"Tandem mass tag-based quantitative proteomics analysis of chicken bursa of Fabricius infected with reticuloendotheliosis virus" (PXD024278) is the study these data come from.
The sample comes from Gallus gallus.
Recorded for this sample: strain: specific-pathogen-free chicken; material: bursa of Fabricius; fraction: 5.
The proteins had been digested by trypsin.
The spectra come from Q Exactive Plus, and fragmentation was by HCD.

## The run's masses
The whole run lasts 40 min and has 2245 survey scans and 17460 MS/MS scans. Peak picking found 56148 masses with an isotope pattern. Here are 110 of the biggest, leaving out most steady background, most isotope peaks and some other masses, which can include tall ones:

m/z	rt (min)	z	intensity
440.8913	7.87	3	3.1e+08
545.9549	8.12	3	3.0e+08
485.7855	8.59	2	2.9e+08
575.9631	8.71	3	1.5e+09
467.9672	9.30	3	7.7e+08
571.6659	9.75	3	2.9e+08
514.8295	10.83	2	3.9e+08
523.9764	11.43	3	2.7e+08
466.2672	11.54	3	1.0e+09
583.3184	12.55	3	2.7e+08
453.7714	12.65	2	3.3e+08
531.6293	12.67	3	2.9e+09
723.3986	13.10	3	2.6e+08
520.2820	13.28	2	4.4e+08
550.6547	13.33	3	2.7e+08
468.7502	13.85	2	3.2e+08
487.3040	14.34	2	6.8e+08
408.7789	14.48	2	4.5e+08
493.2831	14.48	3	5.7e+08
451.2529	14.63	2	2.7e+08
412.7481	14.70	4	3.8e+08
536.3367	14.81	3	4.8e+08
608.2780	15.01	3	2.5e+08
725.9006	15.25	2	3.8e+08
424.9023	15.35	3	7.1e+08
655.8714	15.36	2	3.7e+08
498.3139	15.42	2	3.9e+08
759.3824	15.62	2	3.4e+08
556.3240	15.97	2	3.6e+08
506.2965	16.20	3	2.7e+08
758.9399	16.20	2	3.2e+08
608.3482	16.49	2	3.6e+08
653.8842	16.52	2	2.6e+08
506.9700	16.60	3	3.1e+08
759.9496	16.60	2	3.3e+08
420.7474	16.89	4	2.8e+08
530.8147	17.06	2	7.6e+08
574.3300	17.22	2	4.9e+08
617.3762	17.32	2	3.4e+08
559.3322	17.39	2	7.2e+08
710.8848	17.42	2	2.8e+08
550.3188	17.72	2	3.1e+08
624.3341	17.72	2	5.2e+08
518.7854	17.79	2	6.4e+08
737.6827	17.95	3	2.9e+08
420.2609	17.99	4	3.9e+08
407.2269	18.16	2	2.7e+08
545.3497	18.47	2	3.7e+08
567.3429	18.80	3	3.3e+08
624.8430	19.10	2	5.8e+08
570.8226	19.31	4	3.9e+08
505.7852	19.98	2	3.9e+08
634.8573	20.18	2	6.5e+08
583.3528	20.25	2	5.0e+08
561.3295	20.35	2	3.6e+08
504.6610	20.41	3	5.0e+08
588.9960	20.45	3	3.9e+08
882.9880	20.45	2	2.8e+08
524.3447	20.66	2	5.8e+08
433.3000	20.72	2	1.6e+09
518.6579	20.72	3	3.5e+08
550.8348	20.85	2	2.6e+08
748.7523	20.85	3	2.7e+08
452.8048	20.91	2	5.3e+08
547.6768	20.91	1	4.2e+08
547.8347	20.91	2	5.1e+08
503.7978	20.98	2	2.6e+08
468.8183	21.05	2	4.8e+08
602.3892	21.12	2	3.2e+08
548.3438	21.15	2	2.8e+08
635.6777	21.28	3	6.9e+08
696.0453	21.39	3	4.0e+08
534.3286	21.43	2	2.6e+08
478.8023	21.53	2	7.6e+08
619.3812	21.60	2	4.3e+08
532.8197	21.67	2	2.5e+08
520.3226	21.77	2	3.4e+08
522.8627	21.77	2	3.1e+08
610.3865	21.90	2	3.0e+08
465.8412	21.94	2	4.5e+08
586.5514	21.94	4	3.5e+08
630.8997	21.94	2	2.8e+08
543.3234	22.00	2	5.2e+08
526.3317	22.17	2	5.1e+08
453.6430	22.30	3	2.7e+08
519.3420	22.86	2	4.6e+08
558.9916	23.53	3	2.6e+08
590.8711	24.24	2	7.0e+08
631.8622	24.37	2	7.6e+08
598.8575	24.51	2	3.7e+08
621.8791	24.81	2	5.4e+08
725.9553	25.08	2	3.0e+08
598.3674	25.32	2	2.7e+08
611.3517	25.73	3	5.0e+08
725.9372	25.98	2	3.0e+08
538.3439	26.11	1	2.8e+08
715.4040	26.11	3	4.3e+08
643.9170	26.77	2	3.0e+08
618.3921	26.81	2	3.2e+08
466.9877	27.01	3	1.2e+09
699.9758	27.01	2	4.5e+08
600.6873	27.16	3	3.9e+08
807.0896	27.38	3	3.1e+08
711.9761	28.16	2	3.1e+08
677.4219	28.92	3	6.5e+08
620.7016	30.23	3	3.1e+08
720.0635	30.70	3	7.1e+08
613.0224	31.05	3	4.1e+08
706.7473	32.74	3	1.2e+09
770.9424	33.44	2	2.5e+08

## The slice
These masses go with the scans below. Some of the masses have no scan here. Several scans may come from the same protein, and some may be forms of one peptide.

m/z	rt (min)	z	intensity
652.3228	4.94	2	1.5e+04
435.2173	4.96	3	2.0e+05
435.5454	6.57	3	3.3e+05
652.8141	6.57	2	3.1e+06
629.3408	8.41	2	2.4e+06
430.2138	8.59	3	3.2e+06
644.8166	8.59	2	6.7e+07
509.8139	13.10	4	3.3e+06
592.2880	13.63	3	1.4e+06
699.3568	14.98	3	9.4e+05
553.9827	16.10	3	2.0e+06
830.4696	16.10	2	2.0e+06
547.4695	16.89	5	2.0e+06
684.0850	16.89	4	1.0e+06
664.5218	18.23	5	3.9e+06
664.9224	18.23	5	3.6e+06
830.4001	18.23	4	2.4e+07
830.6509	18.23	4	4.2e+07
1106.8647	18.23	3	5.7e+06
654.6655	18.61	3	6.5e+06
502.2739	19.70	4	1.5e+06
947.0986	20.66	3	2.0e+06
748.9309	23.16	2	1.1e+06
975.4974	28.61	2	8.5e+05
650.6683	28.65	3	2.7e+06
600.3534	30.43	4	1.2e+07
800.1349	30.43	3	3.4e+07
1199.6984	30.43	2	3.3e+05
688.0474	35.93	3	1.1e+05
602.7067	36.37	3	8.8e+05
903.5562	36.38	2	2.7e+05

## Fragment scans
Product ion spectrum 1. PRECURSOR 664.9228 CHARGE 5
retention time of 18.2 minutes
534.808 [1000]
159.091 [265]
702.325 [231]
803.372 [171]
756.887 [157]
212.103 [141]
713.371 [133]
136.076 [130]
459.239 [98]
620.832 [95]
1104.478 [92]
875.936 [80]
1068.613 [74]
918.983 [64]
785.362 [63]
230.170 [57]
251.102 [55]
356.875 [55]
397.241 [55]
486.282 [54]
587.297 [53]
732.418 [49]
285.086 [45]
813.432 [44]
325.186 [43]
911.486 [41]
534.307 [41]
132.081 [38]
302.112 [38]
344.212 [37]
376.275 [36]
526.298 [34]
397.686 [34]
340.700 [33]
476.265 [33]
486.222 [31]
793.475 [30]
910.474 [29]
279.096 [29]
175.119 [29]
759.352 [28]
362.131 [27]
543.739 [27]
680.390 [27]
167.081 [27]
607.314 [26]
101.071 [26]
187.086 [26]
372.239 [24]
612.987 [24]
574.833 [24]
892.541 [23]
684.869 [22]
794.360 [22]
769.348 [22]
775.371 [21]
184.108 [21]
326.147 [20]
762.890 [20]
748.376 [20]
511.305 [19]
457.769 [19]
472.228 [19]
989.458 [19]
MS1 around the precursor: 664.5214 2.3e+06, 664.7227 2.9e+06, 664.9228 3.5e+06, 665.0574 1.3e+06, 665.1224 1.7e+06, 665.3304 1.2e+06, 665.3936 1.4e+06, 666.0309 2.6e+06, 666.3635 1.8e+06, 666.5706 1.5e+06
Hits:
1. (tmt)-NDQDTWDYTNPNLSGQGDPGGNPNK(tmt)R picked at isotope +2 [0.99]
Fragment annotation:
m/z 175.119: y1
m/z 372.239: y4++
m/z 457.769: y6++
m/z 486.282: y7++
m/z 1068.613: y8
m/z 534.808: y8++
m/z 356.875: y8+++
m/z 620.832: y10++
m/z 713.371: y12++
m/z 756.887: y13++
m/z 813.432: y14++
m/z 918.983: y16++
m/z 612.987: y16+++
m/z 344.212: b1
m/z 459.239: b2
m/z 587.297: b3
m/z 702.325: b4
m/z 803.372: b5
m/z 989.458: b6
m/z 1104.478: b7
m/z 526.298: y8-NH3++
m/z 748.376: y13-NH3++
m/z 785.362: b5-H2O
m/z 775.371: a5
m/z 184.108: internal NP-CO
m/z 212.103: internal NP
m/z 251.102: internal DY-CO
m/z 279.096: internal DY
m/z 302.112: internal WD
m/z 325.186: internal PNL
m/z 326.147: internal NPN
m/z 101.071: immonium Q
m/z 136.076: immonium Y
m/z 159.091: immonium W
m/z 230.170: whole tag

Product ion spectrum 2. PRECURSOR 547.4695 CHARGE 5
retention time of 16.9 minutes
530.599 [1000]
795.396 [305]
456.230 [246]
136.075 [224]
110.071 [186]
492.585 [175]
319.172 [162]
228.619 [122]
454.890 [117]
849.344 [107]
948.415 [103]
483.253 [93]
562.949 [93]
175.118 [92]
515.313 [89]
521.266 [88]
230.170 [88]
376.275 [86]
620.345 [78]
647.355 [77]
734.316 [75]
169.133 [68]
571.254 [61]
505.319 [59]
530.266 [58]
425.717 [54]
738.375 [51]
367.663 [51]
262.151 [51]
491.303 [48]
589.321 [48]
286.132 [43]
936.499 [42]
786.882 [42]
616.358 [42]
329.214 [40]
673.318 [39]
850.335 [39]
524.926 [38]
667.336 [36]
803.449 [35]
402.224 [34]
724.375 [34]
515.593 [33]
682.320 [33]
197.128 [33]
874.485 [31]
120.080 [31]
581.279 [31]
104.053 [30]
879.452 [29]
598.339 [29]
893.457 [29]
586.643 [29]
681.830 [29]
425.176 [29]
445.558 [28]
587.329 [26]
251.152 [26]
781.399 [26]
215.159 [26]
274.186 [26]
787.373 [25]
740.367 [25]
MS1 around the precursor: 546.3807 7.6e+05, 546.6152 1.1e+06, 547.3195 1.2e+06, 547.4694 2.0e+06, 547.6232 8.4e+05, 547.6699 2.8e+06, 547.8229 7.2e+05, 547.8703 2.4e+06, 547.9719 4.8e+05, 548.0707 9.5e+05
Hits:
1. (tmt)-RDSFDDRGPSLNPVVDYDHGSR [0.99]
Fragment annotation:
m/z 175.118: y1
m/z 262.151: y2
m/z 319.172: y3
m/z 456.230: y4
m/z 228.619: y4++
m/z 571.254: y5
m/z 286.132: y5++
m/z 734.316: y6
m/z 367.663: y6++
m/z 849.344: y7
m/z 425.176: y7++
m/z 948.415: y8
m/z 251.152: b2++
m/z 425.717: b5++
m/z 681.830: b10++
m/z 454.890: b10+++
m/z 738.375: b11++
m/z 492.585: b11+++
m/z 795.396: b12++
m/z 530.599: b12+++
m/z 562.949: b13+++
m/z 893.457: b14++
m/z 667.336: b16+++
m/z 581.279: b8-NH3++
m/z 673.318: b10-NH3++
m/z 786.882: b12-NH3++
m/z 169.133: internal PV-CO
m/z 197.128: internal PV
m/z 110.071: immonium H
m/z 120.080: immonium F
m/z 136.075: immonium Y
m/z 230.170: whole tag

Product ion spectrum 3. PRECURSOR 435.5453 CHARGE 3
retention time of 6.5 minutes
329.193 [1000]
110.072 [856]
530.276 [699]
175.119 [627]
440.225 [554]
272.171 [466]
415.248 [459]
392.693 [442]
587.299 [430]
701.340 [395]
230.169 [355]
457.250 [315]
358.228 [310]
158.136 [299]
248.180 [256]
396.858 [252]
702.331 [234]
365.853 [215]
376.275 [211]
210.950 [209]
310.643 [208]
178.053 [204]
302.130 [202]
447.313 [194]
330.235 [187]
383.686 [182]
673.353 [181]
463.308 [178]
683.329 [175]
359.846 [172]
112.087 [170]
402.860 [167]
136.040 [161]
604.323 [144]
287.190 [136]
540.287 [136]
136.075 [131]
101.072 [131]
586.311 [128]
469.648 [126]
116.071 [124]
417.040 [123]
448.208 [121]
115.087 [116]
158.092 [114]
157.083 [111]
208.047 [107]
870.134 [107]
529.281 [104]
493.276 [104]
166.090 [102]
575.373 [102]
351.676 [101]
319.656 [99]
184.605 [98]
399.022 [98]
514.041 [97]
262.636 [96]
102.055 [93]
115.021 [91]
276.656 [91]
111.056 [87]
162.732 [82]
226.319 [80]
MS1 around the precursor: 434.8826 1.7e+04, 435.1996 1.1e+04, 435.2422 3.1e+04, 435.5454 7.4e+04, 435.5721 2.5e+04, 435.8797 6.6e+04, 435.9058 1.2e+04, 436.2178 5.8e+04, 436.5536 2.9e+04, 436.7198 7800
Hits:
1. (tmt)-GAGN(deam)GNM(ox)QGPR [0.98]
Fragment annotation:
m/z 175.119: y1
m/z 272.171: y2
m/z 329.193: y3
m/z 457.250: y4
m/z 287.190: b1
m/z 358.228: b2
m/z 415.248: b3
m/z 530.276: b4
m/z 587.299: b5
m/z 701.340: b6
m/z 158.092: y1-NH3
m/z 440.225: y4-NH3
m/z 540.287: y5-CH4SO
m/z 683.329: b6-H2O
m/z 330.235: a2
m/z 101.072: immonium Q
m/z 112.087: immonium R-NH3
m/z 230.169: whole tag

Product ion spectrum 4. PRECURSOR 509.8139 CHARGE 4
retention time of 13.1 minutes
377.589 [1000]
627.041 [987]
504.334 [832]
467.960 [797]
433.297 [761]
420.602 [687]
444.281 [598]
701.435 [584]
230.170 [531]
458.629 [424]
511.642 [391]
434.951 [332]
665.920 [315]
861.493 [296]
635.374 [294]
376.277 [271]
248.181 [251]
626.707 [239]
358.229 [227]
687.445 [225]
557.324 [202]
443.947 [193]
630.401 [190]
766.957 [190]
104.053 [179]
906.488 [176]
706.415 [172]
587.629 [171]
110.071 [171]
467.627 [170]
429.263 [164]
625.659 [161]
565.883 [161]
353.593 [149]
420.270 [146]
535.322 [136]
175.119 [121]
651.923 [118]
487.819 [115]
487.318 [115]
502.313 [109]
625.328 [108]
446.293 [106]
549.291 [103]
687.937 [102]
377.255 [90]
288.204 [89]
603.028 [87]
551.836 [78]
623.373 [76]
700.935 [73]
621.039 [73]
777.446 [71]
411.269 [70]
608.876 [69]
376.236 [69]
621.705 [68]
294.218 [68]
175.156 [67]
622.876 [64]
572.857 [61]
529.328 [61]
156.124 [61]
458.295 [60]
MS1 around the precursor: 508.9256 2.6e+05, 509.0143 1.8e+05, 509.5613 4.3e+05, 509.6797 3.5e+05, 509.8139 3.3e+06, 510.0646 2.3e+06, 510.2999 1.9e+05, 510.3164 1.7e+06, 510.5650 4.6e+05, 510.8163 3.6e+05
Hits:
1. (tmt)-K(tmt)AK(tmt)DEAAMAGK(tmt) [0.99]
Fragment annotation:
m/z 376.277: y1
m/z 433.297: y2
m/z 504.334: y3
m/z 635.374: y4
m/z 706.415: y5
m/z 777.446: y6
m/z 906.488: y7
m/z 294.218: b1++
m/z 565.883: b4++
m/z 377.589: b4+++
m/z 630.401: b5++
m/z 420.602: b5+++
m/z 665.920: b6++
m/z 444.281: b6+++
m/z 701.435: b7++
m/z 467.960: b7+++
m/z 766.957: b8++
m/z 511.642: b8+++
m/z 535.322: b9+++
m/z 104.053: immonium M
m/z 230.170: whole tag

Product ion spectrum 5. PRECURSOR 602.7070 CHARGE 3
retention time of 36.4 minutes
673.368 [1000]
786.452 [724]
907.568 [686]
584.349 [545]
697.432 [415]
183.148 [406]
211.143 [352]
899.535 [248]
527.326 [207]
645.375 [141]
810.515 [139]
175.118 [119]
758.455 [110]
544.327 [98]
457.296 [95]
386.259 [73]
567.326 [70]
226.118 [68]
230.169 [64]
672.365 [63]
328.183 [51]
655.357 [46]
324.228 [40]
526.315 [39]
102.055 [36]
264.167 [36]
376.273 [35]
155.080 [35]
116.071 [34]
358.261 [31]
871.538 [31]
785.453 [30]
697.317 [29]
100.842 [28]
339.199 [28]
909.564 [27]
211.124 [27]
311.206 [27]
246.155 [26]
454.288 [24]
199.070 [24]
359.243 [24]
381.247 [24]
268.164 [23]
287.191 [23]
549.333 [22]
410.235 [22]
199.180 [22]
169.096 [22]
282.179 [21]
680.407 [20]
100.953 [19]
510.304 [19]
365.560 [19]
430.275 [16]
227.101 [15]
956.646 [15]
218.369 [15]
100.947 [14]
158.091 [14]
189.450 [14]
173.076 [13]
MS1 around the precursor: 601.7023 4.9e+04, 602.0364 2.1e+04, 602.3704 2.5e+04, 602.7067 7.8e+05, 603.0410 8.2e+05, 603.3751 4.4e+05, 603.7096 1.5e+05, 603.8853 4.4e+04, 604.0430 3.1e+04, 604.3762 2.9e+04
Hits:
1. (tmt)-GVASELLPLIGPALAR [0.99]
Fragment annotation:
m/z 175.118: y1
m/z 246.155: y2
m/z 430.275: y4
m/z 527.326: y5
m/z 264.167: y5++
m/z 584.349: y6
m/z 697.432: y7
m/z 810.515: y8
m/z 907.568: y9
m/z 454.288: y9++
m/z 287.191: b1
m/z 386.259: b2
m/z 457.296: b3
m/z 544.327: b4
m/z 673.368: b5
m/z 786.452: b6
m/z 899.535: b7
m/z 158.091: y1-NH3
m/z 510.304: y5-NH3
m/z 567.326: y6-NH3
m/z 680.407: y7-NH3
m/z 526.315: b4-H2O
m/z 655.357: b5-H2O
m/z 358.261: a2
m/z 645.375: a5
m/z 758.455: a6
m/z 871.538: a7
m/z 155.080: internal GP
m/z 169.096: internal PA
m/z 183.148: internal LP-CO
m/z 211.143: internal LP
m/z 226.118: internal GPA
m/z 268.164: internal IGP
m/z 282.179: internal PAL
m/z 324.228: internal LLP
m/z 339.199: internal IGPA
m/z 381.247: internal PLIG
m/z 549.333: internal PLIGPA
m/z 102.055: immonium E
m/z 230.169: whole tag

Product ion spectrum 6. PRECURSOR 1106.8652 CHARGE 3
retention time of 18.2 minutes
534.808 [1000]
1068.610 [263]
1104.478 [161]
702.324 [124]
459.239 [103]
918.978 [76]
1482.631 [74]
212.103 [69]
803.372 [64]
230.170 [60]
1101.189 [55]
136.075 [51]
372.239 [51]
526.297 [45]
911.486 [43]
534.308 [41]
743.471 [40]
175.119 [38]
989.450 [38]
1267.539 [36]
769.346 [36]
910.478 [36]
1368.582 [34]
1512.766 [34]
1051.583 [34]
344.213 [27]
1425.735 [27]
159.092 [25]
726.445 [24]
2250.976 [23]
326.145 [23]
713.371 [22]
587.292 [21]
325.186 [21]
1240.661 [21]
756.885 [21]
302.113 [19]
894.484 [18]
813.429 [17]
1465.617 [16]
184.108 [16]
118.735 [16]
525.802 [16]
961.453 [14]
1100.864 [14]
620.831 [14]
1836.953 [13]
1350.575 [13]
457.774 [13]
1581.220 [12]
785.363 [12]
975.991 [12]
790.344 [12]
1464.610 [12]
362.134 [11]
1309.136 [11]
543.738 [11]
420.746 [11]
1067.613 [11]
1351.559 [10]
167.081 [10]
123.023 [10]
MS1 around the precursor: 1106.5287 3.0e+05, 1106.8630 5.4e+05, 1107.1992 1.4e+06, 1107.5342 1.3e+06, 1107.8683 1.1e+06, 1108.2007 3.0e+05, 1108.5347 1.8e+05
Hits:
1. (tmt)-NDQDTWDYTNPNLSGQGDPGGNPNK(tmt)R [0.99]
Fragment annotation:
m/z 175.119: y1
m/z 743.471: y4
m/z 372.239: y4++
m/z 457.774: y6++
m/z 1068.610: y8
m/z 534.808: y8++
m/z 1240.661: y10
m/z 620.831: y10++
m/z 1425.735: y12
m/z 713.371: y12++
m/z 1512.766: y13
m/z 756.885: y13++
m/z 813.429: y14++
m/z 1836.953: y16
m/z 918.978: y16++
m/z 975.991: y17++
m/z 1309.136: y22++
m/z 344.213: b1
m/z 459.239: b2
m/z 587.292: b3
m/z 702.324: b4
m/z 803.372: b5
m/z 989.450: b6
m/z 1104.478: b7
m/z 1267.539: b8
m/z 1368.582: b9
m/z 1482.631: b10
m/z 2250.976: b18
m/z 726.445: y4-NH3
m/z 420.746: y5-NH3++
m/z 1051.583: y8-NH3
m/z 526.297: y8-NH3++
m/z 785.363: b5-H2O
m/z 1350.575: b9-H2O
m/z 1351.559: b9-NH3
m/z 1464.610: b10-H2O
m/z 961.453: a6
m/z 1100.864: parent-H2O+++
m/z 1101.189: parent-NH3+++
m/z 184.108: internal NP-CO
m/z 212.103: internal NP
m/z 302.113: internal WD
m/z 325.186: internal PNL
m/z 326.145: internal NPN
m/z 136.075: immonium Y
m/z 159.092: immonium W
m/z 230.170: whole tag
m/z 1465.617: b10-H2O 13C

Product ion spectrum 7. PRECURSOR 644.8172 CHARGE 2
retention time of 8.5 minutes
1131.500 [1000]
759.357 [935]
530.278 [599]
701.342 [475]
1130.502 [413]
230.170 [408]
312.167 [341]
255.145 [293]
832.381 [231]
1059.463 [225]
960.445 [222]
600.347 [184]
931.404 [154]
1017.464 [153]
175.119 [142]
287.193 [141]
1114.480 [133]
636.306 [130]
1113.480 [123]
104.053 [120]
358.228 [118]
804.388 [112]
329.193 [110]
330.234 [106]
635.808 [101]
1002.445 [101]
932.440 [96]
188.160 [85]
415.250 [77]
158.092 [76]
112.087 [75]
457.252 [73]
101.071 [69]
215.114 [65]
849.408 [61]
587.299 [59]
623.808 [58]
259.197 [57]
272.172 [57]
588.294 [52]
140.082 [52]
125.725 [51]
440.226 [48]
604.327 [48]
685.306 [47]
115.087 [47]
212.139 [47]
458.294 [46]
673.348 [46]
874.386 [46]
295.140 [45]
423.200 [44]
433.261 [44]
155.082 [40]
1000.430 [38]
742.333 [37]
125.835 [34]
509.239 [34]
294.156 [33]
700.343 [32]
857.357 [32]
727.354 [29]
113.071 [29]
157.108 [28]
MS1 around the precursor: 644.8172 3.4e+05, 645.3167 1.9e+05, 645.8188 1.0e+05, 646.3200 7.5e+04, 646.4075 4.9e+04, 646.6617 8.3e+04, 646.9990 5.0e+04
Compared with scan 3, this peptide measures about 15.99 Da lighter. Recurring here: that scan's b3, b4, b5, b6, y1, y2, y3 and y4.
Hits:
1. (tmt)-GAGN(deam)GNMQGPR [0.99]
Fragment annotation:
m/z 175.119: y1
m/z 272.172: y2
m/z 329.193: y3
m/z 457.252: y4
m/z 588.294: y5
m/z 759.357: y7
m/z 874.386: y8
m/z 931.404: y9
m/z 1002.445: y10
m/z 287.193: b1
m/z 358.228: b2
m/z 415.250: b3
m/z 530.278: b4
m/z 587.299: b5
m/z 701.342: b6
m/z 832.381: b7
m/z 960.445: b8
m/z 1017.464: b9
m/z 157.108: y1-H2O
m/z 158.092: y1-NH3
m/z 255.145: y2-NH3
m/z 312.167: y3-NH3
m/z 440.226: y4-NH3
m/z 685.306: y6-NH3
m/z 742.333: y7-NH3
m/z 857.357: y8-NH3
m/z 1000.430: b9-NH3
m/z 259.197: a1
m/z 330.234: a2
m/z 673.348: a6
m/z 804.388: a7
m/z 635.808: parent-H2O++
m/z 636.306: parent-NH3++
m/z 155.082: internal GP
m/z 101.071: immonium Q
m/z 104.053: immonium M
m/z 112.087: immonium R-NH3
m/z 230.170: whole tag

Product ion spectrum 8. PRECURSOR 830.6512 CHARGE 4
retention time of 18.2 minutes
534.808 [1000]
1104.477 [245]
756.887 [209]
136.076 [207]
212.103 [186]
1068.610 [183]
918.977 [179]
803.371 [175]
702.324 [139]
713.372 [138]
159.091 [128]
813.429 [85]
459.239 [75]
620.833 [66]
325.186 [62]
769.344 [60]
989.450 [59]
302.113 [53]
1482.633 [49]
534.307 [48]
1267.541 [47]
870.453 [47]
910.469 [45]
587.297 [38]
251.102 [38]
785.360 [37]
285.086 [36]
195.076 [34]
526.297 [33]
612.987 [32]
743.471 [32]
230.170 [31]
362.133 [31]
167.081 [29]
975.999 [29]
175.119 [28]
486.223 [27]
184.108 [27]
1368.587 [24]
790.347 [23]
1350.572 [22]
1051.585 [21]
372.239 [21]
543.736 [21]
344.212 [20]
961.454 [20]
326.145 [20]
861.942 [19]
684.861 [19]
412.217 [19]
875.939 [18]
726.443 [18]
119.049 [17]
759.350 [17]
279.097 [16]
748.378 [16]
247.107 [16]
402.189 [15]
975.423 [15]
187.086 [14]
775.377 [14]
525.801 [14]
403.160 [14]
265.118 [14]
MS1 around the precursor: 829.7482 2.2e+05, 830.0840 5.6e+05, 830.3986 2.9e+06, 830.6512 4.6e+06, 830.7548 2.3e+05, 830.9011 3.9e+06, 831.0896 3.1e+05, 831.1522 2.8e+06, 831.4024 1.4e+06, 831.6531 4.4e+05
Hits:
1. (tmt)-NDQDTWDYTNPNLSGQGDPGGNPNK(tmt)R picked at isotope +1 [0.99]
Fragment annotation:
m/z 175.119: y1
m/z 743.471: y4
m/z 372.239: y4++
m/z 1068.610: y8
m/z 534.808: y8++
m/z 620.833: y10++
m/z 684.861: y11++
m/z 713.372: y12++
m/z 756.887: y13++
m/z 813.429: y14++
m/z 870.453: y15++
m/z 918.977: y16++
m/z 612.987: y16+++
m/z 975.999: y17++
m/z 344.212: b1
m/z 459.239: b2
m/z 587.297: b3
m/z 702.324: b4
m/z 803.371: b5
m/z 989.450: b6
m/z 1104.477: b7
m/z 1267.541: b8
m/z 1368.587: b9
m/z 1482.633: b10
m/z 726.443: y4-NH3
m/z 1051.585: y8-NH3
m/z 526.297: y8-NH3++
m/z 748.378: y13-NH3++
m/z 861.942: y15-NH3++
m/z 910.469: y16-NH3++
m/z 785.360: b5-H2O
m/z 1350.572: b9-H2O
m/z 775.377: a5
m/z 961.454: a6
m/z 184.108: internal NP-CO
m/z 212.103: internal NP
m/z 247.107: internal YT-H2O
m/z 251.102: internal DY-CO
m/z 265.118: internal YT
m/z 279.097: internal DY
m/z 302.113: internal WD
m/z 325.186: internal PNL
m/z 326.145: internal NPN
m/z 403.160: internal DTW
m/z 412.217: internal PNLS
m/z 136.076: immonium Y
m/z 159.091: immonium W
m/z 230.170: whole tag

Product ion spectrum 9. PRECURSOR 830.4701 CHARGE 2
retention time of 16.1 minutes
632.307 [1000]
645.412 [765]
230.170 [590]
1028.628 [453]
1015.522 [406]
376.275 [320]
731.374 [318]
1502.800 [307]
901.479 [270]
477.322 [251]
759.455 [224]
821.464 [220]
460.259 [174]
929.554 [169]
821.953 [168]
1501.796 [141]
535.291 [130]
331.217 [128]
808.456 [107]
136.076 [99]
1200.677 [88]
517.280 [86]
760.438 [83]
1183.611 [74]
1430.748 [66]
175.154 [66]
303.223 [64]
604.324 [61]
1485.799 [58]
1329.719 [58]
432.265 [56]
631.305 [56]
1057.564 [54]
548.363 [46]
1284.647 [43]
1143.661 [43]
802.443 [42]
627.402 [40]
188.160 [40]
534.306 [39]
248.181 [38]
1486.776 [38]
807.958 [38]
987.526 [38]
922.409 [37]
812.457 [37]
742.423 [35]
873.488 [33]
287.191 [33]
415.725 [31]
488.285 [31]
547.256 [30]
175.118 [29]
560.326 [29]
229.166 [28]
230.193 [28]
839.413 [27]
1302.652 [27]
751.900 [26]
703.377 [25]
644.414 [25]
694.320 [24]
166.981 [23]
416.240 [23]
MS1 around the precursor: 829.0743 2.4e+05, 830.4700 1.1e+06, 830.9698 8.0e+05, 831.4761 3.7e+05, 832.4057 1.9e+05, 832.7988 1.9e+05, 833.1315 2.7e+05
Hits:
1. (tmt)-TEGN(deam)VVANPATK(tmt) [0.99]
Fragment annotation:
m/z 376.275: y1
m/z 477.322: y2
m/z 548.363: y3
m/z 645.412: y4
m/z 759.455: y5
m/z 929.554: y7
m/z 1028.628: y8
m/z 1143.661: y9
m/z 1200.677: y10
m/z 1329.719: y11
m/z 331.217: b1
m/z 460.259: b2
m/z 517.280: b3
m/z 632.307: b4
m/z 731.374: b5
m/z 901.479: b7
m/z 1015.522: b8
m/z 1183.611: b10
m/z 627.402: y4-H2O
m/z 742.423: y5-NH3
m/z 303.223: a1
m/z 432.265: a2
m/z 703.377: a5
m/z 873.488: a7
m/z 987.526: a8
m/z 821.464: parent-H2O++
m/z 821.953: parent-NH3++
m/z 230.170: whole tag

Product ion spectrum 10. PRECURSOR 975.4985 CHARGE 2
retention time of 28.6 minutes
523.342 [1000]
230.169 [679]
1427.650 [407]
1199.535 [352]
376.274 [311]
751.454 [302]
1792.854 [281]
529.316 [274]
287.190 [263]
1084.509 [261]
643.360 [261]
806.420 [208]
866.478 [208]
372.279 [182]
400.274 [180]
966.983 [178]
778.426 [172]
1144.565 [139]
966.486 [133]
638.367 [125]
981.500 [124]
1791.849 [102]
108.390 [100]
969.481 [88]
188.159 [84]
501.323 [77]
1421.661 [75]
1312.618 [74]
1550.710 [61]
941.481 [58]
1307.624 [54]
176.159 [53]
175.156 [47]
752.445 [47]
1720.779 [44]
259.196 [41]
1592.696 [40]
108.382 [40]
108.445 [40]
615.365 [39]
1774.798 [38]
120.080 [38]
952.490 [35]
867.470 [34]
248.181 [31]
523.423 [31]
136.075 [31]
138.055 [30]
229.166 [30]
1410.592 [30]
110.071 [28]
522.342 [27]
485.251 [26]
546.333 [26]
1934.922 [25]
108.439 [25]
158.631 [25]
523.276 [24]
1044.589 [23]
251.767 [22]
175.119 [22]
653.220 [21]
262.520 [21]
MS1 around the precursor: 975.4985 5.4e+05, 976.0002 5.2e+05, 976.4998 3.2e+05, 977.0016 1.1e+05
Hits:
1. (tmt)-GIENYYDDLDFK(tmt) [0.99]
Fragment annotation:
m/z 376.274: y1
m/z 523.342: y2
m/z 638.367: y3
m/z 751.454: y4
m/z 866.478: y5
m/z 981.500: y6
m/z 1144.565: y7
m/z 1307.624: y8
m/z 1421.661: y9
m/z 1550.710: y10
m/z 287.190: b1
m/z 400.274: b2
m/z 529.316: b3
m/z 643.360: b4
m/z 806.420: b5
m/z 969.481: b6
m/z 1084.509: b7
m/z 1199.535: b8
m/z 1312.618: b9
m/z 1427.650: b10
m/z 259.196: a1
m/z 372.279: a2
m/z 501.323: a3
m/z 615.365: a4
m/z 778.426: a5
m/z 966.486: parent-H2O++
m/z 966.983: parent-NH3++
m/z 120.080: immonium F
m/z 136.075: immonium Y
m/z 230.169: whole tag

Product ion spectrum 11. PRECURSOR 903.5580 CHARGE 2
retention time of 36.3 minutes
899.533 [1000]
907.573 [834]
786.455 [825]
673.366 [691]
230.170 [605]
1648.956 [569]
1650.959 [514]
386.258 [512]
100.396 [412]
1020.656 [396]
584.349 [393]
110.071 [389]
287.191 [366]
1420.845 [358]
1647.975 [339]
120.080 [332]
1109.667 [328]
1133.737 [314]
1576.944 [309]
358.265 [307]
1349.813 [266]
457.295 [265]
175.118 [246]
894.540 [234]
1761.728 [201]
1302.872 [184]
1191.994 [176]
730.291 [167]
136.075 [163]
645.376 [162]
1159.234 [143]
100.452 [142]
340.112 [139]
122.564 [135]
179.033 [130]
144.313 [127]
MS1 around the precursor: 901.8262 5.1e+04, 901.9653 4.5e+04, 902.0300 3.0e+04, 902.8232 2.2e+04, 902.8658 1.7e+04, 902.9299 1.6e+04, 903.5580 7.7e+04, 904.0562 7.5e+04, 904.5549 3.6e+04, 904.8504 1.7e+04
The same neutral mass as scan 5, at another charge and at about the same time. Shared peaks include that scan's b2, b3, b5, b6, b7, y1, y6 and y9.
Hits:
1. (tmt)-GVASELLPLIGPALAR [0.99]
Fragment annotation:
m/z 175.118: y1
m/z 584.349: y6
m/z 907.573: y9
m/z 1020.656: y10
m/z 1133.737: y11
m/z 1349.813: y13
m/z 1420.845: y14
m/z 287.191: b1
m/z 386.258: b2
m/z 457.295: b3
m/z 673.366: b5
m/z 786.455: b6
m/z 899.533: b7
m/z 1109.667: b9
m/z 358.265: a2
m/z 645.376: a5
m/z 894.540: parent-H2O++
m/z 230.170: whole tag

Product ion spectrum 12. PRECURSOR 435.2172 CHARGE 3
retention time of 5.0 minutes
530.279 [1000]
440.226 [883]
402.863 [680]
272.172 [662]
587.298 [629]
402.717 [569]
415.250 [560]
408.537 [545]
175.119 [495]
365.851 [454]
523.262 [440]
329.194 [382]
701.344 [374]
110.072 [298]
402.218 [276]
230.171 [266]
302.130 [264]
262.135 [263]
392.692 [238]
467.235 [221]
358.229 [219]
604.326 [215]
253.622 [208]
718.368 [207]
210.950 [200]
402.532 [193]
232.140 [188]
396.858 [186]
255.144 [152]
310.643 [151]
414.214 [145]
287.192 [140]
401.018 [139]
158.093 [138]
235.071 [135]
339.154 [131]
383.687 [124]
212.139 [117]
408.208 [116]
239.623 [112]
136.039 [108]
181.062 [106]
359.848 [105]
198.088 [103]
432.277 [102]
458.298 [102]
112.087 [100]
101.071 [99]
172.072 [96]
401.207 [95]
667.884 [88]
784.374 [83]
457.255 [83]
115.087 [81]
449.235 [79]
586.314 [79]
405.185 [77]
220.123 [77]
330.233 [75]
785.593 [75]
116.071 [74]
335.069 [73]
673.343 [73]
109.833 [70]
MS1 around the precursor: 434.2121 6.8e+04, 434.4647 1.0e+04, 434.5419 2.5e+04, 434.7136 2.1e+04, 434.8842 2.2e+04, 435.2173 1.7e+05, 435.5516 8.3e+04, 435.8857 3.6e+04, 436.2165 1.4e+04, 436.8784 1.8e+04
Relative to scan 3, the neutral mass is about 0.98 Da lighter. Recurring here: scan 3's b1, b2, b3, y1, y2, y3 and y4. Shifted by that mass: scan 3's b5 to 586.314.
Hits:
1. (tmt)-GAGNGNM(ox)QGPR [0.99]
Fragment annotation:
m/z 175.119: y1
m/z 272.172: y2
m/z 329.194: y3
m/z 457.255: y4
m/z 287.192: b1
m/z 358.229: b2
m/z 415.250: b3
m/z 586.314: b5
m/z 158.093: y1-NH3
m/z 255.144: y2-NH3
m/z 440.226: y4-NH3
m/z 330.233: a2
m/z 101.071: immonium Q
m/z 112.087: immonium R-NH3
m/z 230.171: whole tag

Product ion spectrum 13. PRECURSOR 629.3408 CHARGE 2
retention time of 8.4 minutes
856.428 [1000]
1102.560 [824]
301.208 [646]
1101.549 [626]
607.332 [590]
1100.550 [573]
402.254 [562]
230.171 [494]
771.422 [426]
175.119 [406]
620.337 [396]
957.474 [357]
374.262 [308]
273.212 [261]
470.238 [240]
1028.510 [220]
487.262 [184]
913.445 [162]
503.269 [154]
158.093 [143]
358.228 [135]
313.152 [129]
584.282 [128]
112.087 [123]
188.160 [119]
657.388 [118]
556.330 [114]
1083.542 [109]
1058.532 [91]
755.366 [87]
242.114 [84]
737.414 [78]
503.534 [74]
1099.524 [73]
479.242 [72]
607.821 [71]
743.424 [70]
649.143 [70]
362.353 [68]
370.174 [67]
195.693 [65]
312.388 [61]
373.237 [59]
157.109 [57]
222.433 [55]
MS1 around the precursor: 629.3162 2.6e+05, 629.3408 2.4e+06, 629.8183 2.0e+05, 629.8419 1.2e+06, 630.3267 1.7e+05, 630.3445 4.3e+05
Hits:
1. (tmt)-ATPGTNPSGAR [0.99]
Fragment annotation:
m/z 175.119: y1
m/z 487.262: y5
m/z 856.428: y9
m/z 957.474: y10
m/z 479.242: y10++
m/z 301.208: b1
m/z 402.254: b2
m/z 556.330: b4
m/z 771.422: b6
m/z 157.109: y1-H2O
m/z 158.093: y1-NH3
m/z 470.238: y5-NH3
m/z 584.282: y6-NH3
m/z 273.212: a1
m/z 374.262: a2
m/z 743.424: a6
m/z 620.337: parent-H2O++
m/z 242.114: internal PSG
m/z 313.152: internal TNP
m/z 370.174: internal PGTN
m/z 112.087: immonium R-NH3
m/z 230.171: whole tag

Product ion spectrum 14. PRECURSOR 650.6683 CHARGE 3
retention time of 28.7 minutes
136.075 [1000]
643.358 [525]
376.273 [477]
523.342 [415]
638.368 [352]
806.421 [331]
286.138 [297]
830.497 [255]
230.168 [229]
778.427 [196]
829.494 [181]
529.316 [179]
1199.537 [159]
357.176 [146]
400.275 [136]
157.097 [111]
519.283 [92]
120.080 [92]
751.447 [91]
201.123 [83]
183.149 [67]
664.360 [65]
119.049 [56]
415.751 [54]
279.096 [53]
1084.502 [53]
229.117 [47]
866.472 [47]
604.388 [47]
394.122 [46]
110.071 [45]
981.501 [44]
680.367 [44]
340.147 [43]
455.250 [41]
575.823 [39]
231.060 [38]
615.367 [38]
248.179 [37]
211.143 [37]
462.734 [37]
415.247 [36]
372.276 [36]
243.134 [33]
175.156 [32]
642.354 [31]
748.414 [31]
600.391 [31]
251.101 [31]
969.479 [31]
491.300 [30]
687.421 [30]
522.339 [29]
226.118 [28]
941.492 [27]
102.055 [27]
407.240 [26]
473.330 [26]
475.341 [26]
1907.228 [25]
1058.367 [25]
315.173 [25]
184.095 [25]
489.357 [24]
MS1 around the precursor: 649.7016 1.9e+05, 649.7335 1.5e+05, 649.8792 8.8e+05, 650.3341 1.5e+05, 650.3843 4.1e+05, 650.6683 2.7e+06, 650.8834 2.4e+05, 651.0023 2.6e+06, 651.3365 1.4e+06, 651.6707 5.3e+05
Same neutral mass as scan 10, at another charge and at about the same time. Shared peaks include scan 10's b7, b8, y1, y2, y3, y4, y5 and y6.
Hits:
1. (tmt)-GIENYYDDLDFK(tmt) [0.99]
Fragment annotation:
m/z 376.273: y1
m/z 523.342: y2
m/z 638.368: y3
m/z 751.447: y4
m/z 866.472: y5
m/z 981.501: y6
m/z 400.275: b2
m/z 529.316: b3
m/z 643.358: b4
m/z 806.421: b5
m/z 969.479: b6
m/z 1084.502: b7
m/z 1199.537: b8
m/z 372.276: a2
m/z 615.367: a4
m/z 778.427: a5
m/z 941.492: a6
m/z 201.123: internal DL-CO
m/z 229.117: internal DL
m/z 231.060: internal DD
m/z 243.134: internal IE
m/z 251.101: internal YD-CO
m/z 279.096: internal YD
m/z 357.176: internal IEN
m/z 394.122: internal YDD
m/z 102.055: immonium E
m/z 120.080: immonium F
m/z 136.075: immonium Y
m/z 230.168: whole tag

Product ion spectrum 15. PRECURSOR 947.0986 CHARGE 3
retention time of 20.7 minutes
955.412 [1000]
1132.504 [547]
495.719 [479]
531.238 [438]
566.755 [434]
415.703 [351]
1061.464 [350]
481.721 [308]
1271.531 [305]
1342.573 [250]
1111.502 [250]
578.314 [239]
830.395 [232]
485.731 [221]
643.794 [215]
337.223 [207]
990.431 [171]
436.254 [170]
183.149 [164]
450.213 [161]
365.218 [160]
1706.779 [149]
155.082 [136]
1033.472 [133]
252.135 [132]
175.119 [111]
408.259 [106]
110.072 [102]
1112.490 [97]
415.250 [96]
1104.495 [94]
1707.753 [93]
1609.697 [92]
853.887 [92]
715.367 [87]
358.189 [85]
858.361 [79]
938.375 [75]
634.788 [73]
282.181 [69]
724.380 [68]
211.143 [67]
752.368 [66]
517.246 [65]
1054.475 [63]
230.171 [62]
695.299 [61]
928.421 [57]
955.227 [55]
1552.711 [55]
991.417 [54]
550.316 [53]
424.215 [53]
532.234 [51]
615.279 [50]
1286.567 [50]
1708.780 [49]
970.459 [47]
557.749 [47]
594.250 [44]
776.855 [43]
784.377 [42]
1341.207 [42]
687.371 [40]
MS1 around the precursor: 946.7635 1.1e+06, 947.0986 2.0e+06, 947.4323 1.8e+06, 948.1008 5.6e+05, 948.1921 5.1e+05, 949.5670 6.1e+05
Hits:
1. (tmt)-NAYHDC(cam)AAPGPLAC(cam)GVPYTC(cam)C(cam)VR picked at isotope +1 [0.99]
Fragment annotation:
m/z 175.119: y1
m/z 594.250: y4
m/z 695.299: y5
m/z 858.361: y6
m/z 955.412: y7
m/z 1054.475: y8
m/z 1111.502: y9
m/z 1271.531: y10
m/z 1342.573: y11
m/z 1552.711: y13
m/z 776.855: y13++
m/z 1706.779: y15
m/z 853.887: y15++
m/z 415.250: b2
m/z 578.314: b3
m/z 715.367: b4
m/z 358.189: b4++
m/z 830.395: b5
m/z 415.703: b5++
m/z 990.431: b6
m/z 495.719: b6++
m/z 1061.464: b7
m/z 531.238: b7++
m/z 1132.504: b8
m/z 566.755: b8++
m/z 615.279: b9++
m/z 1286.567: b10
m/z 643.794: b10++
m/z 784.377: b13++
m/z 938.375: y7-NH3
m/z 557.749: b8-H2O++
m/z 634.788: b10-H2O++
m/z 550.316: a3
m/z 1033.472: a7
m/z 155.082: internal PG
m/z 183.149: internal PL-CO
m/z 211.143: internal PL
m/z 252.135: internal PGP
m/z 282.181: internal PLA
m/z 365.218: internal PGPL
m/z 436.254: internal PGPLA
m/z 110.072: immonium H
m/z 230.171: whole tag

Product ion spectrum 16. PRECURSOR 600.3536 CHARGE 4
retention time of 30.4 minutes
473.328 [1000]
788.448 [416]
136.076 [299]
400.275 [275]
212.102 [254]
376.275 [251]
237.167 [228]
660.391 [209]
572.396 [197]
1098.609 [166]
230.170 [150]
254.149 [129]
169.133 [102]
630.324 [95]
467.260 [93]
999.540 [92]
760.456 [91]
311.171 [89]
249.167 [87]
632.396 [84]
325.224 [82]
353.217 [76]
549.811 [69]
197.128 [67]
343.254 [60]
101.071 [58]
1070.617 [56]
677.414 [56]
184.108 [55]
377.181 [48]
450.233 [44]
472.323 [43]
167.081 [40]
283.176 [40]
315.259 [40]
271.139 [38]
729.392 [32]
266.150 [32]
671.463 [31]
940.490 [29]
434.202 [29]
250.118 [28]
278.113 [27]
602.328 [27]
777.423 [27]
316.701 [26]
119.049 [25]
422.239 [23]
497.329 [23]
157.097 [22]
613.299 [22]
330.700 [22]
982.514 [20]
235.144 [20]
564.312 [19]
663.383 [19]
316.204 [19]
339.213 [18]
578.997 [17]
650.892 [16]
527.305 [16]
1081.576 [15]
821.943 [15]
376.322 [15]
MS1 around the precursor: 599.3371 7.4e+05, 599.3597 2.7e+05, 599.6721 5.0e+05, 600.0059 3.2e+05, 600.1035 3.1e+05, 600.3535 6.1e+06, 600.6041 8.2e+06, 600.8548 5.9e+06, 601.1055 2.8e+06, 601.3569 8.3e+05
Hits:
1. (tmt)-IGPYQPNVPVGVNYVVPK(tmt) [0.99]
Fragment annotation:
m/z 376.275: y1
m/z 473.328: y2
m/z 237.167: y2++
m/z 572.396: y3
m/z 671.463: y4
m/z 650.892: y10++
m/z 343.254: b1
m/z 400.275: b2
m/z 497.329: b3
m/z 660.391: b4
m/z 788.448: b5
m/z 999.540: b7
m/z 1098.609: b8
m/z 982.514: b7-NH3
m/z 1081.576: b8-NH3
m/z 315.259: a1
m/z 632.396: a4
m/z 760.456: a5
m/z 1070.617: a8
m/z 157.097: internal VG
m/z 169.133: internal VP-CO
m/z 184.108: internal PN-CO
m/z 197.128: internal VP
m/z 212.102: internal PN
m/z 250.118: internal NY-CO
m/z 254.149: internal PVG
m/z 271.139: internal GVN
m/z 278.113: internal NY
m/z 311.171: internal PNV
m/z 353.217: internal VPVG
m/z 377.181: internal VNY
m/z 434.202: internal GVNY
m/z 467.260: internal PVGVN
m/z 564.312: internal PNVPVG
m/z 630.324: internal PVGVNY
m/z 101.071: immonium Q
m/z 136.076: immonium Y
m/z 230.170: whole tag

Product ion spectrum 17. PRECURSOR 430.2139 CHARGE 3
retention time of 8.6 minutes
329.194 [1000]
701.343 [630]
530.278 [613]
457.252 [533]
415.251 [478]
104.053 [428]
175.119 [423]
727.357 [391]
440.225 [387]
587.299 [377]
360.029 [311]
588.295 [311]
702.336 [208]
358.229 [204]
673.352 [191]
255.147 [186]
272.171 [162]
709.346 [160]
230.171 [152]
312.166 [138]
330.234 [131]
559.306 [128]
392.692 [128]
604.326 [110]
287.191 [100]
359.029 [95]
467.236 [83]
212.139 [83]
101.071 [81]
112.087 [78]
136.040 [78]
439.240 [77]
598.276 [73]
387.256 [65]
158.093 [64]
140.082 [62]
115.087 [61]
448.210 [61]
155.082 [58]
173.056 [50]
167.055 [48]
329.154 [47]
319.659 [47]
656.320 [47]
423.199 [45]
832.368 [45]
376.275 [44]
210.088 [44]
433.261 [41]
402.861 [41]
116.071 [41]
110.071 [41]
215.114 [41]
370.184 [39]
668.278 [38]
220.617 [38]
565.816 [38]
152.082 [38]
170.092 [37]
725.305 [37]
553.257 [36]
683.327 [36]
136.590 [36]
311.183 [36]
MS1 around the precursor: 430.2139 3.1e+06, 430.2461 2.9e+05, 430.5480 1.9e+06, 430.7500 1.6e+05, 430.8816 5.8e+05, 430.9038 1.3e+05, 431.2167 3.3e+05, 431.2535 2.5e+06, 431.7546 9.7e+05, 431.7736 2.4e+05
The same neutral mass as scan 7, in a different charge state and at about the same time. The peaks in common include scan 7's b4, b5, b6, y1, y2, y3, y4 and y5.
Hits:
1. (tmt)-GAGN(deam)GNMQGPR [0.99]
Fragment annotation:
m/z 175.119: y1
m/z 272.171: y2
m/z 136.590: y2++
m/z 329.194: y3
m/z 457.252: y4
m/z 588.295: y5
m/z 702.336: y6
m/z 287.191: b1
m/z 358.229: b2
m/z 415.251: b3
m/z 530.278: b4
m/z 587.299: b5
m/z 701.343: b6
m/z 158.093: y1-NH3
m/z 255.147: y2-NH3
m/z 311.183: y3-H2O
m/z 312.166: y3-NH3
m/z 439.240: y4-H2O
m/z 440.225: y4-NH3
m/z 220.617: y4-NH3++
m/z 683.327: b6-H2O
m/z 330.234: a2
m/z 387.256: a3
m/z 559.306: a5
m/z 673.352: a6
m/z 155.082: internal GP
m/z 173.056: internal GN(deam)
m/z 101.071: immonium Q
m/z 104.053: immonium M
m/z 112.087: immonium R-NH3
m/z 230.171: whole tag

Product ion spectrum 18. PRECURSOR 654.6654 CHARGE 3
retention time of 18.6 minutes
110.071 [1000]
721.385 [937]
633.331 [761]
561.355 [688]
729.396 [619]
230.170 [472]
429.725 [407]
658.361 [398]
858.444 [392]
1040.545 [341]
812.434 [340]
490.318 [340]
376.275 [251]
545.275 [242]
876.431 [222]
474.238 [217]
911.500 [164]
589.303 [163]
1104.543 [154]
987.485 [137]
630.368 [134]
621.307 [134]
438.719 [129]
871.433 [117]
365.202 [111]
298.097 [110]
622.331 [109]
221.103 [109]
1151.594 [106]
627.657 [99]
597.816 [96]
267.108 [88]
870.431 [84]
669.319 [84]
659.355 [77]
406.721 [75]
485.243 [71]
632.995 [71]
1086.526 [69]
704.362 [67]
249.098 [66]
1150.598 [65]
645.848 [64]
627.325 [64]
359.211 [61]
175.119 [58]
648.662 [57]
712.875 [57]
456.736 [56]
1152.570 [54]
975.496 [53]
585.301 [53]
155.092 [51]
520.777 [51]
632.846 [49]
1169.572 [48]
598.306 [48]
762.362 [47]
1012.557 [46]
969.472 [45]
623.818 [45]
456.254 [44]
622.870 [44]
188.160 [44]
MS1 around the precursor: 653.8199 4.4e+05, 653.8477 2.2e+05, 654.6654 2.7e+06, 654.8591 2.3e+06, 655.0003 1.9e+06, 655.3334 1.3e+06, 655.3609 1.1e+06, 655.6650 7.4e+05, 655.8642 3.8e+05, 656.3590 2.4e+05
Hits:
1. (tmt)-EDALAM(ox)VEHC(cam)ANK(tmt) [0.99]
Fragment annotation:
m/z 376.275: y1
m/z 490.318: y2
m/z 561.355: y3
m/z 721.385: y4
m/z 858.444: y5
m/z 429.725: y5++
m/z 987.485: y6
m/z 359.211: b1
m/z 474.238: b2
m/z 545.275: b3
m/z 658.361: b4
m/z 729.396: b5
m/z 876.431: b6
m/z 975.496: b7
m/z 1104.543: b8
m/z 621.307: b9++
m/z 704.362: y4-NH3
m/z 969.472: y6-H2O
m/z 485.243: y6-H2O++
m/z 812.434: b6-CH4SO
m/z 911.500: b7-CH4SO
m/z 1040.545: b8-CH4SO
m/z 1086.526: b8-H2O
m/z 630.368: a4
m/z 633.331: parent-CH4SO+++
m/z 648.662: parent-H2O+++
m/z 249.098: internal EH-H2O
m/z 267.108: internal EH
m/z 298.097: internal HC(cam)
m/z 110.071: immonium H
m/z 230.170: whole tag

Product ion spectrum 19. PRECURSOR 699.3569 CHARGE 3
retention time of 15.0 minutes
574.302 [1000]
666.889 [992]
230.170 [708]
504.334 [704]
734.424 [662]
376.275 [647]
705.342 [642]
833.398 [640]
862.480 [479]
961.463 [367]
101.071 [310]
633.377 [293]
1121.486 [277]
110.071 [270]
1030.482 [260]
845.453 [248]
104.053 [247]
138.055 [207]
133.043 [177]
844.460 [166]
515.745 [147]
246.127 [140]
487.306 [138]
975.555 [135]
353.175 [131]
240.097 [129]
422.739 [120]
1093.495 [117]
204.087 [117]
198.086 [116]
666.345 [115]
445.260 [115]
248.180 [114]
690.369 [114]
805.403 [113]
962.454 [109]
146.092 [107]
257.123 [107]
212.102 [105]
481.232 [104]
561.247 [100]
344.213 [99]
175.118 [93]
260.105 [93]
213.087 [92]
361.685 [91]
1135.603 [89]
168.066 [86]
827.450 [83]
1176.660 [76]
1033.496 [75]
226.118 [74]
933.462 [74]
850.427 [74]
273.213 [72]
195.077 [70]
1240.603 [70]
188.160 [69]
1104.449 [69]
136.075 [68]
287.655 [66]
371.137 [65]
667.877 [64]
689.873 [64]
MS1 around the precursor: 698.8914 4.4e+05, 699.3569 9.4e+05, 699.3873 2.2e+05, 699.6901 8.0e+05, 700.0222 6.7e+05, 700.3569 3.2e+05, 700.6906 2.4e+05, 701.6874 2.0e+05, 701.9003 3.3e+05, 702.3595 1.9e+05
Hits:
1. (tmt)-NTEMQQC(cam)IQTEQK(tmt) [0.99]
Fragment annotation:
m/z 376.275: y1
m/z 504.334: y2
m/z 633.377: y3
m/z 734.424: y4
m/z 862.480: y5
m/z 975.555: y6
m/z 1135.603: y7
m/z 344.213: b1
m/z 445.260: b2
m/z 574.302: b3
m/z 705.342: b4
m/z 833.398: b5
m/z 961.463: b6
m/z 1121.486: b7
m/z 487.306: y2-NH3
m/z 845.453: y5-NH3
m/z 422.739: y5-H2O++
m/z 805.403: a5
m/z 933.462: a6
m/z 1093.495: a7
m/z 257.123: internal QQ
m/z 260.105: internal MQ
m/z 101.071: immonium Q
m/z 104.053: immonium M
m/z 133.043: immonium C(cam)
m/z 230.170: whole tag

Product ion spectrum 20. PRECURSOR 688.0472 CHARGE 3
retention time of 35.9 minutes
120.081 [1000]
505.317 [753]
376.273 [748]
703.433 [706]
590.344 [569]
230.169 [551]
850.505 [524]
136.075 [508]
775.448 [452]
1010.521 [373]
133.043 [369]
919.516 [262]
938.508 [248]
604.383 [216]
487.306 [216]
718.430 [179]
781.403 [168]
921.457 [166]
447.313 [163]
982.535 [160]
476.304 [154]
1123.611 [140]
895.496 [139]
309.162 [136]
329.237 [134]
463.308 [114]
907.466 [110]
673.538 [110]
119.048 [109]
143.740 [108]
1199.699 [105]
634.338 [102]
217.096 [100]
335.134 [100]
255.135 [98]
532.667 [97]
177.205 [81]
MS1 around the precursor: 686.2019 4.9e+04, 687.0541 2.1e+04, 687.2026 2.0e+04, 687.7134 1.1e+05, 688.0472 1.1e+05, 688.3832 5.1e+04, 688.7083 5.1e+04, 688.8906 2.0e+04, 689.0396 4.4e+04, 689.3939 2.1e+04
Hits:
1. (tmt)-VFNIFC(cam)LYGNVEK(tmt) picked at isotope +1 [0.99]
Fragment annotation:
m/z 376.273: y1
m/z 505.317: y2
m/z 604.383: y3
m/z 718.430: y4
m/z 775.448: y5
m/z 938.508: y6
m/z 329.237: b1
m/z 476.304: b2
m/z 590.344: b3
m/z 703.433: b4
m/z 850.505: b5
m/z 1010.521: b6
m/z 1123.611: b7
m/z 487.306: y2-H2O
m/z 982.535: a6
m/z 335.134: internal YGN
m/z 120.081: immonium F
m/z 133.043: immonium C(cam)
m/z 136.075: immonium Y
m/z 230.169: whole tag

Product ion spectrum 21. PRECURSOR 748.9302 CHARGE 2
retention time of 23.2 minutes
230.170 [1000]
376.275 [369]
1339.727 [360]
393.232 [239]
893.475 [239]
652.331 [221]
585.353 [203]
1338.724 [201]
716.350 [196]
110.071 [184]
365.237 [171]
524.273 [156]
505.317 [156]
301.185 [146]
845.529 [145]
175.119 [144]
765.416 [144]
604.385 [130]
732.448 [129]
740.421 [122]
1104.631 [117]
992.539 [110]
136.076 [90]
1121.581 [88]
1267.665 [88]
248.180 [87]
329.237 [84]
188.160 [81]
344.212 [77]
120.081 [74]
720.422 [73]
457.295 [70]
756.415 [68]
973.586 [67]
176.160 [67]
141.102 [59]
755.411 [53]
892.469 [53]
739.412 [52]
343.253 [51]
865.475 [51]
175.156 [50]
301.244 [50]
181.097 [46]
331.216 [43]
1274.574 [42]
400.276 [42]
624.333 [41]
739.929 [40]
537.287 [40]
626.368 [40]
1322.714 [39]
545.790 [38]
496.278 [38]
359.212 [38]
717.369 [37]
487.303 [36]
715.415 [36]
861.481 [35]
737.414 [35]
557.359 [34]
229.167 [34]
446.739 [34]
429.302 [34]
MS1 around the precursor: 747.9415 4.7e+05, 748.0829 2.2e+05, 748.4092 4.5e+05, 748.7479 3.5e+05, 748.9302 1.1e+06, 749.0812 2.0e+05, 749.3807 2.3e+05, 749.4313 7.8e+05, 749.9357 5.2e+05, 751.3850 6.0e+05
Hits:
1. (tmt)-YMQLQVEK(tmt) [0.99]
Fragment annotation:
m/z 376.275: y1
m/z 505.317: y2
m/z 604.385: y3
m/z 732.448: y4
m/z 845.529: y5
m/z 973.586: y6
m/z 1104.631: y7
m/z 393.232: b1
m/z 524.273: b2
m/z 652.331: b3
m/z 765.416: b4
m/z 893.475: b5
m/z 992.539: b6
m/z 1121.581: b7
m/z 487.303: y2-H2O
m/z 715.415: y4-NH3
m/z 365.237: a1
m/z 496.278: a2
m/z 624.333: a3
m/z 865.475: a5
m/z 739.929: parent-H2O++
m/z 740.421: parent-NH3++
m/z 136.076: immonium Y
m/z 230.170: whole tag

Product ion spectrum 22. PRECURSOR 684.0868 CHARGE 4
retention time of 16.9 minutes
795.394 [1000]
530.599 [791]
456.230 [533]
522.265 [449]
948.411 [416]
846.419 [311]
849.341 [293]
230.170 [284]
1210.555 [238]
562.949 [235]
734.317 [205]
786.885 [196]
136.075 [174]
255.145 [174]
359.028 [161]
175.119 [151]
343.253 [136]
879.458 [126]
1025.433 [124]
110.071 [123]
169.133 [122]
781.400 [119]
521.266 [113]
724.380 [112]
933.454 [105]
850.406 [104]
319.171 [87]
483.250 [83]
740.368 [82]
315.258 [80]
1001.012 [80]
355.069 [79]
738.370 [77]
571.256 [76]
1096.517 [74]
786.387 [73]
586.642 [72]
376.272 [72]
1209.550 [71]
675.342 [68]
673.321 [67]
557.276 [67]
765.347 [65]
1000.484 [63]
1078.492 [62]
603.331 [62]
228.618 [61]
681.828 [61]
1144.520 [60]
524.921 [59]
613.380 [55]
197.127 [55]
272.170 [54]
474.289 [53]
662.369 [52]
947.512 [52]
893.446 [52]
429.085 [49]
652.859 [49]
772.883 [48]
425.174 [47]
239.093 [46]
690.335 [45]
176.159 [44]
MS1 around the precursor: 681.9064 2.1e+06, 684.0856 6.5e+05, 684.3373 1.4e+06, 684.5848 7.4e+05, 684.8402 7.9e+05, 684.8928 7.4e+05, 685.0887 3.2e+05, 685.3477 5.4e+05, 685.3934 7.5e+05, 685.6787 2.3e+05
The same neutral mass as scan 2, at another charge and at about the same time. Shared peaks include that scan's y3, y4, y4++, y5, y6, y7, y7++ and y8.
Hits:
1. (tmt)-RDSFDDRGPSLNPVVDYDHGSR [0.99]
Fragment annotation:
m/z 175.119: y1
m/z 319.171: y3
m/z 456.230: y4
m/z 228.618: y4++
m/z 571.256: y5
m/z 734.317: y6
m/z 849.341: y7
m/z 425.174: y7++
m/z 948.411: y8
m/z 1144.520: y10
m/z 681.828: b10++
m/z 738.370: b11++
m/z 795.394: b12++
m/z 530.599: b12+++
m/z 562.949: b13+++
m/z 893.446: b14++
m/z 933.454: y17-H2O++
m/z 673.321: b10-NH3++
m/z 786.387: b12-H2O++
m/z 786.885: b12-NH3++
m/z 169.133: internal PV-CO
m/z 197.127: internal PV
m/z 110.071: immonium H
m/z 136.075: immonium Y
m/z 230.170: whole tag

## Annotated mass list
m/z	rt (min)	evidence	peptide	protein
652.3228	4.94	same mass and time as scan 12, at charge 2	(tmt)-GAGNGNM(ox)QGPR	MATR3
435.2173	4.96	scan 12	(tmt)-GAGNGNM(ox)QGPR	MATR3
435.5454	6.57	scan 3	(tmt)-GAGN(deam)GNM(ox)QGPR	MATR3
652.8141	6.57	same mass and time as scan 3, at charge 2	(tmt)-GAGN(deam)GNM(ox)QGPR	MATR3
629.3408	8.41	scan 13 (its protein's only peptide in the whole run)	(tmt)-ATPGTNPSGAR	TJP3 (rests on one peptide)
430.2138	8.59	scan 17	(tmt)-GAGN(deam)GNMQGPR	MATR3
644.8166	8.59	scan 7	(tmt)-GAGN(deam)GNMQGPR	MATR3
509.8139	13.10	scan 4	(tmt)-K(tmt)AK(tmt)DEAAMAGK(tmt)	PDAP1
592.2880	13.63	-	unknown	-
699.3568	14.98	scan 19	(tmt)-NTEMQQC(cam)IQTEQK(tmt)	UBE3C
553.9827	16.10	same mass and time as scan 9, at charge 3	(tmt)-TEGN(deam)VVANPATK(tmt)	MATR3
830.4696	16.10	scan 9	(tmt)-TEGN(deam)VVANPATK(tmt)	MATR3
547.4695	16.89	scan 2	(tmt)-RDSFDDRGPSLNPVVDYDHGSR	MATR3
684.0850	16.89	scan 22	(tmt)-RDSFDDRGPSLNPVVDYDHGSR	MATR3
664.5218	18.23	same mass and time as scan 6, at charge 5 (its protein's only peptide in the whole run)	(tmt)-NDQDTWDYTNPNLSGQGDPGGNPNK(tmt)R	Heterogeneous nuclear ribonucleoprotein L (A0A8V0Y526) (rests on one peptide)
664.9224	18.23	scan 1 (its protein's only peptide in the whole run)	(tmt)-NDQDTWDYTNPNLSGQGDPGGNPNK(tmt)R picked at isotope +2	Heterogeneous nuclear ribonucleoprotein L (A0A8V0Y526) (rests on one peptide)
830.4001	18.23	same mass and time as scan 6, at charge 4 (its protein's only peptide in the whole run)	(tmt)-NDQDTWDYTNPNLSGQGDPGGNPNK(tmt)R	Heterogeneous nuclear ribonucleoprotein L (A0A8V0Y526) (rests on one peptide)
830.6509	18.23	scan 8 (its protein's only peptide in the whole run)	(tmt)-NDQDTWDYTNPNLSGQGDPGGNPNK(tmt)R picked at isotope +1	Heterogeneous nuclear ribonucleoprotein L (A0A8V0Y526) (rests on one peptide)
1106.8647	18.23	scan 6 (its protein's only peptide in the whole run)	(tmt)-NDQDTWDYTNPNLSGQGDPGGNPNK(tmt)R	Heterogeneous nuclear ribonucleoprotein L (A0A8V0Y526) (rests on one peptide)
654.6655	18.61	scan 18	(tmt)-EDALAM(ox)VEHC(cam)ANK(tmt)	MATR3
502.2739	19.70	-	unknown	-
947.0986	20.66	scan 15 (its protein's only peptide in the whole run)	(tmt)-NAYHDC(cam)AAPGPLAC(cam)GVPYTC(cam)C(cam)VR picked at isotope +1	TSPAN15 (rests on one peptide)
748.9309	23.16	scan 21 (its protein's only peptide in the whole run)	(tmt)-YMQLQVEK(tmt)	INPP5B (rests on one peptide)
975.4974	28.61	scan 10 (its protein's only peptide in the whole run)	(tmt)-GIENYYDDLDFK(tmt)	TSPAN15 (rests on one peptide)
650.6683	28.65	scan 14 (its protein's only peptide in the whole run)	(tmt)-GIENYYDDLDFK(tmt)	TSPAN15 (rests on one peptide)
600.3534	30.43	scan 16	(tmt)-IGPYQPNVPVGVNYVVPK(tmt)	MATR3
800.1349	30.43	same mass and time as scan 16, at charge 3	(tmt)-IGPYQPNVPVGVNYVVPK(tmt)	MATR3
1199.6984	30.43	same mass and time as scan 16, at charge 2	(tmt)-IGPYQPNVPVGVNYVVPK(tmt)	MATR3
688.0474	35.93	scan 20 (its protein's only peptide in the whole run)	(tmt)-VFNIFC(cam)LYGNVEK(tmt) picked at isotope +1	Heterogeneous nuclear ribonucleoprotein L (A0A8V0Y526) (rests on one peptide)
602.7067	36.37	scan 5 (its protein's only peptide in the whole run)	(tmt)-GVASELLPLIGPALAR	IPO4 (rests on one peptide)
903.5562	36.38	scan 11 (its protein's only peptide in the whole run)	(tmt)-GVASELLPLIGPALAR	IPO4 (rests on one peptide)

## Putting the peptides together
- Scans 1, 6, 8 and 20: 2 peptides of Heterogeneous nuclear ribonucleoprotein L (LOC101749377, A0A8V0Y526). These scans cover residues 246-271 and 367-379 of its 568 residues.
- Scans 2, 3, 7, 9, 12, 16, 17, 18 and 22: 5 peptides of Matrin-3 (MATR3, A0A8V0XTL6). These scans cover residues 181-202, 367-377, 534-546, 698-709 and 836-853 of its 902 residues.
- Scans 10, 14 and 15: 2 peptides of Tetraspanin (TSPAN15, F1NZ33). These scans cover residues 131-142 and 166-188 of its 295 residues.